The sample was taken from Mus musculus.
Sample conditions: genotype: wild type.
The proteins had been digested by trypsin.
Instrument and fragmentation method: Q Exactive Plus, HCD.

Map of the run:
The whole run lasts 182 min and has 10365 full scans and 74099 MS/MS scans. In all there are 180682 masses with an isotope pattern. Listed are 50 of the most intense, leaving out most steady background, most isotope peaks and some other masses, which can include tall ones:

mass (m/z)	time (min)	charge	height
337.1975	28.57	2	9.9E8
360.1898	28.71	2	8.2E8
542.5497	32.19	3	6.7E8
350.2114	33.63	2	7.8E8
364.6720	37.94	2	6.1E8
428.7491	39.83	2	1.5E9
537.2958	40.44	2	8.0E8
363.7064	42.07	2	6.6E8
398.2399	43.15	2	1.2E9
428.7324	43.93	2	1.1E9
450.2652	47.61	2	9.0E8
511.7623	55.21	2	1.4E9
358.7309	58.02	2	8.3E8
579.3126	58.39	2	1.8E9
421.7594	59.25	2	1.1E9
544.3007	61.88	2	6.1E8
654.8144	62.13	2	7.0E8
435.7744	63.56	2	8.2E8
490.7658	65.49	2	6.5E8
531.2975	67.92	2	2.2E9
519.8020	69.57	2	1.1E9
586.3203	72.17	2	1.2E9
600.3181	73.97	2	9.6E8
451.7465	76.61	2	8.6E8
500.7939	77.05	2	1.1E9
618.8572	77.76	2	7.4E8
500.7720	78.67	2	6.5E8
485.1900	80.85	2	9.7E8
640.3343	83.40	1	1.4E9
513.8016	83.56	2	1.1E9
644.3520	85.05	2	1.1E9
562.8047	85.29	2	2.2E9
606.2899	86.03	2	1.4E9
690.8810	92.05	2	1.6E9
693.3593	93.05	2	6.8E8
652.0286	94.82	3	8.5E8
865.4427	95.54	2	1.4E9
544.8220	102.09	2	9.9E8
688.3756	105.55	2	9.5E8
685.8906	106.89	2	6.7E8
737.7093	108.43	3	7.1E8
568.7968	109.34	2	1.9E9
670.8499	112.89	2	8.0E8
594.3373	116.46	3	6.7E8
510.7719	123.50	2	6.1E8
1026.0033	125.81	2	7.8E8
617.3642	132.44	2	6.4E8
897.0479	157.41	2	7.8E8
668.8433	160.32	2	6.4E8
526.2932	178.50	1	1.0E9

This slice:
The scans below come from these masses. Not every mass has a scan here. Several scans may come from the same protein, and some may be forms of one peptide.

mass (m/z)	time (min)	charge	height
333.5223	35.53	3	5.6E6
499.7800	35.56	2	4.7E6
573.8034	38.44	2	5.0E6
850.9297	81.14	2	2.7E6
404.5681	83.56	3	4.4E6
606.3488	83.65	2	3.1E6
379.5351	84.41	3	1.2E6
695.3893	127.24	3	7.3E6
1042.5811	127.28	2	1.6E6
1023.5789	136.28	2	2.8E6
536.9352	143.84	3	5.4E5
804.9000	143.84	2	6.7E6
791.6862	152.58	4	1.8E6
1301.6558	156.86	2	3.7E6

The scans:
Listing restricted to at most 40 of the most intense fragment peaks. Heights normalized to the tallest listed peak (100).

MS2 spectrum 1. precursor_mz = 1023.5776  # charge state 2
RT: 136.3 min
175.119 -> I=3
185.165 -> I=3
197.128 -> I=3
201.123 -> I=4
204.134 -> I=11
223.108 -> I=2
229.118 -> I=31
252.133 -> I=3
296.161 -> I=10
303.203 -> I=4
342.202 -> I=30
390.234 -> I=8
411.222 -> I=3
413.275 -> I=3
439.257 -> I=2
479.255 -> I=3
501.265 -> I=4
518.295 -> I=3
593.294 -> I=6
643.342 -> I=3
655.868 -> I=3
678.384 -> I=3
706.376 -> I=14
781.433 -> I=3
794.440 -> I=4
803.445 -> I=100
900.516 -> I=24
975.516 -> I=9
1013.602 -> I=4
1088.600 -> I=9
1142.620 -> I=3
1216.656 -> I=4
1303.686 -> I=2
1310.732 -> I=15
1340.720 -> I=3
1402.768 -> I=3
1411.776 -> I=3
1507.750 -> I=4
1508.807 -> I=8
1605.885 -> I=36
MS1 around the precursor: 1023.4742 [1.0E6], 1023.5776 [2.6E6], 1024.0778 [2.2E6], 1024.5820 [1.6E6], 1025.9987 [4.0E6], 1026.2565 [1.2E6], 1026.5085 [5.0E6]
Peak labels: none
Sequences that fit: not identified

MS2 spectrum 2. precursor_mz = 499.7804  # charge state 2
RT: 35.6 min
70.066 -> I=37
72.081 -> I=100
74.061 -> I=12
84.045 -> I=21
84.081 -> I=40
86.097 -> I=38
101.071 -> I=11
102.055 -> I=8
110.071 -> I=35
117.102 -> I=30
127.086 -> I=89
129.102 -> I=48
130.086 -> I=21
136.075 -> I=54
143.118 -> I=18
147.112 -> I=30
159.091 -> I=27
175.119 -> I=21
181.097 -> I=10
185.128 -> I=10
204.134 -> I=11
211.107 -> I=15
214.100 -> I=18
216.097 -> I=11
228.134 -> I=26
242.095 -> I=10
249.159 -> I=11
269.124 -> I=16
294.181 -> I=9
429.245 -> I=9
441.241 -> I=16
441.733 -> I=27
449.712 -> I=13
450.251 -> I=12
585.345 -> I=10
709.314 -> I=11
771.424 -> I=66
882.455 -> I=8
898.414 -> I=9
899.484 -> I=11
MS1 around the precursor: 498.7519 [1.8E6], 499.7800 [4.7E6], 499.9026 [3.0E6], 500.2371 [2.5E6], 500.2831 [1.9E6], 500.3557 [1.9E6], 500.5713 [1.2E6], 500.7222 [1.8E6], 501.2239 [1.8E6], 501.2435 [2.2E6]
Peak labels: 70.066 [imm(P)], 72.081 [imm(V)], 84.045 [imm(Q-NH3)], 84.081 [imm(K-NH3)], 101.071 [imm(Q)], 129.102 [y1-H2O], 130.086 [y1-NH3], 147.112 [y1], 159.091 [imm(W)], 204.134 [y2], 211.107 [b2-NH3], 228.134 [b2], 429.245 [y4], 441.733 [y7-NH3++], 585.345 [y5], 771.424 [y6], 882.455 [y7-NH3], 899.484 [y7]
Sequences that fit:
1. VQWRPQGK [0.99]
Protein: Neural cell adhesion molecule L1 (L1cam, P11627)

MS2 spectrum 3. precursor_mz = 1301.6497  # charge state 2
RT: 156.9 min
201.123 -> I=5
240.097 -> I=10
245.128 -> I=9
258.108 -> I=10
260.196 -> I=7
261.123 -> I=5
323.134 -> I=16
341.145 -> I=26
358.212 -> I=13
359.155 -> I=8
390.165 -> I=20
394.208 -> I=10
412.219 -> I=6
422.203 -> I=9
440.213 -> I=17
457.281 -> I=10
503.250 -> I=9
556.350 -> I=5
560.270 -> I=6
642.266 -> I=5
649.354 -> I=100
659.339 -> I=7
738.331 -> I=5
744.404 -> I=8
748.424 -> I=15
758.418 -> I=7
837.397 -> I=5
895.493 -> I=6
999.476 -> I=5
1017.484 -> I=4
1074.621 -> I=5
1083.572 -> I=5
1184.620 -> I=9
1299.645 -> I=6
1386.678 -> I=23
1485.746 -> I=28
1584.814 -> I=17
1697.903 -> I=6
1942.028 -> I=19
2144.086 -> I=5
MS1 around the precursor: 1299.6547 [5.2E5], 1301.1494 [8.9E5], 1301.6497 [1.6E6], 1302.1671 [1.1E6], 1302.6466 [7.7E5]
Peak labels: 201.123 [internal TV], 240.097 [b2-H2O], 245.128 [internal PF], 258.108 [b2], 260.196 [y2], 261.123 [internal PY], 341.145 [b3-H2O], 358.212 [internal PFL], 359.155 [b3], 390.165 [internal PYE], 440.213 [b4-H2O], 457.281 [internal PFLV], 503.250 [internal PYEI], 556.350 [internal PFLVV], 642.266 [b6-H2O], 649.354 [y5], 748.424 [y6], 895.493 [y7], 999.476 [b9-H2O], 1017.484 [b9], 1083.572 [y9], 1184.620 [y10], 1299.645 [y11], 1386.678 [y12], 1485.746 [y13], 1584.814 [y14], 1697.903 [y15], 1942.028 [y17], 2144.086 [y19]
Sequences that fit:
1. EQTVSDPFLVVSN(+0.98)TSTFVPYEIK via the M+1 peak [0.90]
Protein: a variant or close relative of Neural cell adhesion molecule L1 (L1cam, P11627)

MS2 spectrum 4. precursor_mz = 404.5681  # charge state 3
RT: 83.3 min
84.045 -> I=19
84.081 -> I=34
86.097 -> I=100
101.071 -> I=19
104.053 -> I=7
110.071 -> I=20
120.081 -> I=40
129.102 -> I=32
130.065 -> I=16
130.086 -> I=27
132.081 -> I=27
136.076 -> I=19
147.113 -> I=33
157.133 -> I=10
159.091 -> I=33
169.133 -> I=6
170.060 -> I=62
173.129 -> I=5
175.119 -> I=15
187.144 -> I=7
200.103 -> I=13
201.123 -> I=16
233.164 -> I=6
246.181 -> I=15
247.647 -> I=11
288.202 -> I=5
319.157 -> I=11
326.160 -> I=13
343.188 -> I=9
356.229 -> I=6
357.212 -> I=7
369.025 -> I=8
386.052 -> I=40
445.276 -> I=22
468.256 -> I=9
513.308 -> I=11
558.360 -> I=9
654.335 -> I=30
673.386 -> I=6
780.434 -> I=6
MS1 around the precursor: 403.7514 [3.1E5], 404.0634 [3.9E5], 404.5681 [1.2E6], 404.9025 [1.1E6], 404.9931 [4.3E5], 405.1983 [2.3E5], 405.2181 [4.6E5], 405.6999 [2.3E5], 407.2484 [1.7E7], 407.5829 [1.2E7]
Peak labels: 84.045 [imm(Q-NH3)], 84.081 [imm(K-NH3)], 86.097 [imm(L/I)], 101.071 [imm(Q)], 129.102 [y1-H2O], 130.086 [y1-NH3], 147.113 [y1], 159.091 [imm(W)], 200.103 [internal AQ], 246.181 [y2], 319.157 [b5-NH3++], 326.160 [b2-NH3], 343.188 [b2], 356.229 [y3-H2O], 357.212 [y3-NH3], 445.276 [y4], 468.256 [internal RPVD], 513.308 [y9++], 558.360 [y5], 654.335 [b5], 673.386 [y6]
Sequences that fit:
1. WRPVDLAQVK [0.99]
Protein: Neural cell adhesion molecule L1 (L1cam, P11627)

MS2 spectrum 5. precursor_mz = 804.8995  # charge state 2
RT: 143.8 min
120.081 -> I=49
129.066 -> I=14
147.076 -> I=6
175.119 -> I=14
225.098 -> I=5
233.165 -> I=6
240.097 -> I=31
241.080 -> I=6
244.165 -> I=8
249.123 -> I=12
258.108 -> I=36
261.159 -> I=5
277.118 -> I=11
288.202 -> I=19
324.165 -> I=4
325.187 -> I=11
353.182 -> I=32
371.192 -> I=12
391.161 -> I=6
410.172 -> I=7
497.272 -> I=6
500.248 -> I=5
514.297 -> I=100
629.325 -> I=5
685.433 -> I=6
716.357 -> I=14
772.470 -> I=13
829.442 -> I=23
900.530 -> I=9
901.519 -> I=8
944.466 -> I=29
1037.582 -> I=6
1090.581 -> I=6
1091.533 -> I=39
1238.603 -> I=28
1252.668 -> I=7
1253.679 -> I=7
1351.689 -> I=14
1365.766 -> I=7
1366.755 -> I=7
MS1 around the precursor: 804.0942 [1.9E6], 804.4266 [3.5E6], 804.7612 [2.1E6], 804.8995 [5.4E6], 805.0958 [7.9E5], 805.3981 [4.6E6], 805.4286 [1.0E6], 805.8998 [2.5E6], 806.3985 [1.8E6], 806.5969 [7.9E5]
Peak labels: 120.081 [imm(F)], 175.119 [y1], 233.165 [internal LF-CO], 240.097 [b2-H2O], 241.080 [b2-NH3], 258.108 [b2], 261.159 [internal LF], 288.202 [y2], 353.182 [b3-H2O], 371.192 [b3], 410.172 [internal FFN(+0.98)], 497.272 [y4-NH3], 500.248 [b4-H2O], 514.297 [y4], 629.325 [y5], 716.357 [y6], 829.442 [y7], 944.466 [y8], 1091.533 [y9], 1238.603 [y10], 1351.689 [y11]
Sequences that fit:
1. EQLFFN(+0.98)LSDPELR [0.99]
Protein: Neural cell adhesion molecule L1 (L1cam, P11627)

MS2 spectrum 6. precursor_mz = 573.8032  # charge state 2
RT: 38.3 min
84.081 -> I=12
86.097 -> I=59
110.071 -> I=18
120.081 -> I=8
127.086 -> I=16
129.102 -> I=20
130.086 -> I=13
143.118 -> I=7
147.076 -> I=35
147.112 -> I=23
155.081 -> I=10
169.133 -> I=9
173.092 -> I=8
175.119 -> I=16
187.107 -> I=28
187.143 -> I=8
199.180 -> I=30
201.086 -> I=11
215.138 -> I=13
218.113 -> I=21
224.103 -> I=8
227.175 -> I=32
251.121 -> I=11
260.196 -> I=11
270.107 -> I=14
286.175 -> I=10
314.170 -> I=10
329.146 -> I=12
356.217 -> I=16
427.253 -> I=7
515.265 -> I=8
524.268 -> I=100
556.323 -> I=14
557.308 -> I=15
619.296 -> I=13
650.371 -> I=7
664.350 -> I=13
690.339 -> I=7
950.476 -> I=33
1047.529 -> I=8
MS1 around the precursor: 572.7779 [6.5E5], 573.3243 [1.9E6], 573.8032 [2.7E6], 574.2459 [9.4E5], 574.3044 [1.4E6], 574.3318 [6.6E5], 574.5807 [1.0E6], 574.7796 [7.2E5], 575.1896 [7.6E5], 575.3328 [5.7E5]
Peak labels: 84.081 [imm(K-NH3)], 86.097 [imm(L/I)], 129.102 [y1-H2O], 130.086 [y1-NH3], 147.112 [y1], 169.133 [a2], 260.196 [y2], 270.107 [internal PGN(+0.98)], 515.265 [y10-H2O++], 524.268 [y10++], 650.371 [y6], 950.476 [y9], 1047.529 [y10]
Sequences that fit:
1. VPGN(+0.98)QTSTTLK [0.70]
2. VPGNQ(+0.98)TSTTLK [0.25]
Protein: Neural cell adhesion molecule L1 (L1cam, P11627)

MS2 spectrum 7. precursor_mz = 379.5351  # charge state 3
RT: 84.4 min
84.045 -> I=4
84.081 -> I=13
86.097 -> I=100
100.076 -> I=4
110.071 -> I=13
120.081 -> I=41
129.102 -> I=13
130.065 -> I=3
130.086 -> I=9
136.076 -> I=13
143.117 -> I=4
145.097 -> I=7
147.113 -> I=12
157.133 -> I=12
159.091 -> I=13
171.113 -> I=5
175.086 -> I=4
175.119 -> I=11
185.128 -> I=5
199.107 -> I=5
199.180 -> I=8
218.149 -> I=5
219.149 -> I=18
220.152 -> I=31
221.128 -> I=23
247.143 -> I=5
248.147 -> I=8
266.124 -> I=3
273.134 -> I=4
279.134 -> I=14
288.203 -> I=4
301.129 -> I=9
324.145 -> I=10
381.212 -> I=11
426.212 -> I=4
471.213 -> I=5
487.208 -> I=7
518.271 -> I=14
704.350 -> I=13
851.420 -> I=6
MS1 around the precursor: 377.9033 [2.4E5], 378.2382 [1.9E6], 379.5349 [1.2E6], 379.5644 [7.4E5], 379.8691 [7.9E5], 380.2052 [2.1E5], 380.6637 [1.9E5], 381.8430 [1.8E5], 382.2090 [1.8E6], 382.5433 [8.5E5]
Peak labels: 84.081 [imm(K-NH3)], 86.097 [imm(L/I)], 110.071 [imm(H)], 120.081 [imm(F)], 129.102 [y1-H2O], 130.086 [y1-NH3], 136.076 [imm(Y)], 147.113 [y1], 157.133 [a2], 159.091 [imm(W)], 185.128 [b2], 218.149 [y2], 273.134 [internal HY-CO], 301.129 [internal HY], 324.145 [internal WH], 381.212 [y3], 426.212 [y6++], 471.213 [internal FWH], 487.208 [internal WHY], 518.271 [y4], 704.350 [y5], 851.420 [y6]
Sequences that fit:
1. LATFWHYAK [0.99]
Protein: ATP synthase F(0) complex subunit g, mitochondrial (Atp5mg, Q9CPQ8)

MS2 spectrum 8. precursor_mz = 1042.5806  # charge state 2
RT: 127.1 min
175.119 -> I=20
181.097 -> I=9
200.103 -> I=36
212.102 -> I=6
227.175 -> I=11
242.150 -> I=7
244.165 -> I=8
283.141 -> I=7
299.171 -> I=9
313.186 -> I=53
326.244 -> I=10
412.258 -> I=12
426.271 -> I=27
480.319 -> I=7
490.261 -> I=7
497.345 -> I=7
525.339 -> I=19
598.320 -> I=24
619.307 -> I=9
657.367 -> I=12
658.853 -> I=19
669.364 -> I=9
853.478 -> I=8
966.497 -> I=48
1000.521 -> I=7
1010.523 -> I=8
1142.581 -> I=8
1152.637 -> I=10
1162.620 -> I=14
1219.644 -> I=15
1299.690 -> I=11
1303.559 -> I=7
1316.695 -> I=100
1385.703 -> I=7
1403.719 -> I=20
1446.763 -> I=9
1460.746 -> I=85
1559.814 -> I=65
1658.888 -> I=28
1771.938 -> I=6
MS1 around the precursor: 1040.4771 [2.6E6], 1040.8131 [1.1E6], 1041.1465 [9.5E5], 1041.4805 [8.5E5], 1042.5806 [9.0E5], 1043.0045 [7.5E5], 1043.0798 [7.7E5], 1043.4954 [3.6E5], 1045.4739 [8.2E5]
Peak labels: 175.119 [y1], 200.103 [b2], 227.175 [internal LL], 242.150 [internal QL], 313.186 [b3], 326.244 [internal LLV], 426.271 [b4], 490.261 [y4], 497.345 [a5], 525.339 [b5], 619.307 [y5], 658.853 [y12++], 966.497 [y8], 1162.620 [y10], 1219.644 [y11], 1316.695 [y12], 1385.703 [y13-H2O], 1403.719 [y13], 1460.746 [y14], 1559.814 [y15], 1658.888 [y16]
Sequences that fit:
1. AQLLVVGSPGPVPHLELSDR [0.99]
Protein: Neural cell adhesion molecule L1 (L1cam, P11627)

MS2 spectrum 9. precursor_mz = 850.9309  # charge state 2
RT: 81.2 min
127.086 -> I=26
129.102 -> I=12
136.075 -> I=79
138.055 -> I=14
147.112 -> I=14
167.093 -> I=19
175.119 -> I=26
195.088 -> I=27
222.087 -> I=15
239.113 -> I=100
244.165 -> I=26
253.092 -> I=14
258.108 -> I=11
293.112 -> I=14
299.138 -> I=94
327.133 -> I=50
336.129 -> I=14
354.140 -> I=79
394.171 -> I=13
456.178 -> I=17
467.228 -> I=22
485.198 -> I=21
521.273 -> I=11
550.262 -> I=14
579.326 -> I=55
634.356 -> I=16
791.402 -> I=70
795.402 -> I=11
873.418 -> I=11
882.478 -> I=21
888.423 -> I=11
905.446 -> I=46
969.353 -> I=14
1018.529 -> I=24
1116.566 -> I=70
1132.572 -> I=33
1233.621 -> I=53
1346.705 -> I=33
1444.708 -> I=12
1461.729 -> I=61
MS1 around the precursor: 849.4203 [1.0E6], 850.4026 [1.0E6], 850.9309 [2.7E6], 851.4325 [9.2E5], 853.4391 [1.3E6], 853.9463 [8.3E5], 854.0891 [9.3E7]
Peak labels: 136.075 [imm(Y)], 175.119 [y1], 239.113 [b2], 253.092 [internal HN(+0.98)], 336.129 [b3-H2O], 354.140 [b3], 467.228 [b4], 550.262 [b5-H2O], 579.326 [y4], 791.402 [y6], 795.402 [b7], 888.423 [y7-NH3], 905.446 [y7], 1018.529 [y8], 1132.572 [y9], 1233.621 [y10], 1346.705 [y11], 1444.708 [y12-NH3], 1461.729 [y12]
Sequences that fit:
1. THN(+0.98)LTNLNPDLQYR via the M+1 peak [0.90]
Protein: Neural cell adhesion molecule L1 (L1cam, P11627)

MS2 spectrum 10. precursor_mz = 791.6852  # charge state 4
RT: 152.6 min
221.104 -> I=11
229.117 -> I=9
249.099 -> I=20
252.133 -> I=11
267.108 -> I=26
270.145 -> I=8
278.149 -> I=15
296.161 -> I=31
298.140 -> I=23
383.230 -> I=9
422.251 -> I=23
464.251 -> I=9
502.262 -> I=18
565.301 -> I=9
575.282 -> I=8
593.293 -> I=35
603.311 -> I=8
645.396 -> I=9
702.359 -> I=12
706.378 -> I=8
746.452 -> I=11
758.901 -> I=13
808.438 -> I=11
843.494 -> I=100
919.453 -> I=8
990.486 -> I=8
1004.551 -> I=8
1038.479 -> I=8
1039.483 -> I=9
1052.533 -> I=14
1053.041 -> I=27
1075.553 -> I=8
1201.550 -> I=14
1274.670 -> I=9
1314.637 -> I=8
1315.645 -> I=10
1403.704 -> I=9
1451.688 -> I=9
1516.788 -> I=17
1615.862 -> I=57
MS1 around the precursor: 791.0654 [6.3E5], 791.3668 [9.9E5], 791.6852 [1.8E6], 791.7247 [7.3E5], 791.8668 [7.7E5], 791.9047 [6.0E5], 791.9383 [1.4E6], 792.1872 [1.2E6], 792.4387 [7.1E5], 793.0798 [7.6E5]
Peak labels: 229.117 [internal VE], 252.133 [internal TPA-H2O], 270.145 [internal TPA], 278.149 [internal PPT-H2O], 296.161 [internal PPT], 298.140 [internal PAE], 383.230 [internal IPTA], 422.251 [y8++], 464.251 [internal PPTPA], 593.293 [internal PPTPAE], 645.396 [y6], 702.359 [b11++], 746.452 [y7], 758.901 [b12++], 808.438 [b13++], 843.494 [y8], 919.453 [b7], 990.486 [b8], 1004.551 [b17++], 1274.670 [b10], 1403.704 [b11], 1516.788 [b12], 1615.862 [b13]
Sequences that fit:
1. LATFWHYAK(+57.02)VELVPPTPAEIPTAIQSVK [0.35]
Protein: ATP synthase F(0) complex subunit g, mitochondrial (Atp5mg, Q9CPQ8), if the peptide is right

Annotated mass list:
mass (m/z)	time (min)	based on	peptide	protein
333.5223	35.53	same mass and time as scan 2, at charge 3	VQWRPQGK	L1cam
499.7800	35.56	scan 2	VQWRPQGK	L1cam
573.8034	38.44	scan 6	VPGN(+0.98)QTSTTLK (site uncertain)	L1cam
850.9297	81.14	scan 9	THN(+0.98)LTNLNPDLQYR via the M+1 peak	L1cam
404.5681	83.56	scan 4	WRPVDLAQVK	L1cam
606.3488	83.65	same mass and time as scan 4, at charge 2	WRPVDLAQVK	L1cam
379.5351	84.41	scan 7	LATFWHYAK	Atp5mg
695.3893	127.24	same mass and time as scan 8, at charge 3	AQLLVVGSPGPVPHLELSDR	L1cam
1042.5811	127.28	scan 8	AQLLVVGSPGPVPHLELSDR	L1cam
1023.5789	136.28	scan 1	unassigned	-
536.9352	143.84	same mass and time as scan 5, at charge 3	EQLFFN(+0.98)LSDPELR	L1cam
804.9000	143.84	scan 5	EQLFFN(+0.98)LSDPELR	L1cam
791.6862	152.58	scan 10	LATFWHYAK(+57.02)VELVPPTPAEIPTAIQSVK (only a guess)	Atp5mg, if the peptide is right
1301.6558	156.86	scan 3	EQTVSDPFLVVSN(+0.98)TSTFVPYEIK via the M+1 peak	a variant or close relative of L1cam

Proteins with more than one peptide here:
- Scans 2, 3, 4, 5, 6, 8 and 9: 7 peptides of Neural cell adhesion molecule L1 (L1cam, P11627) or of its close relatives.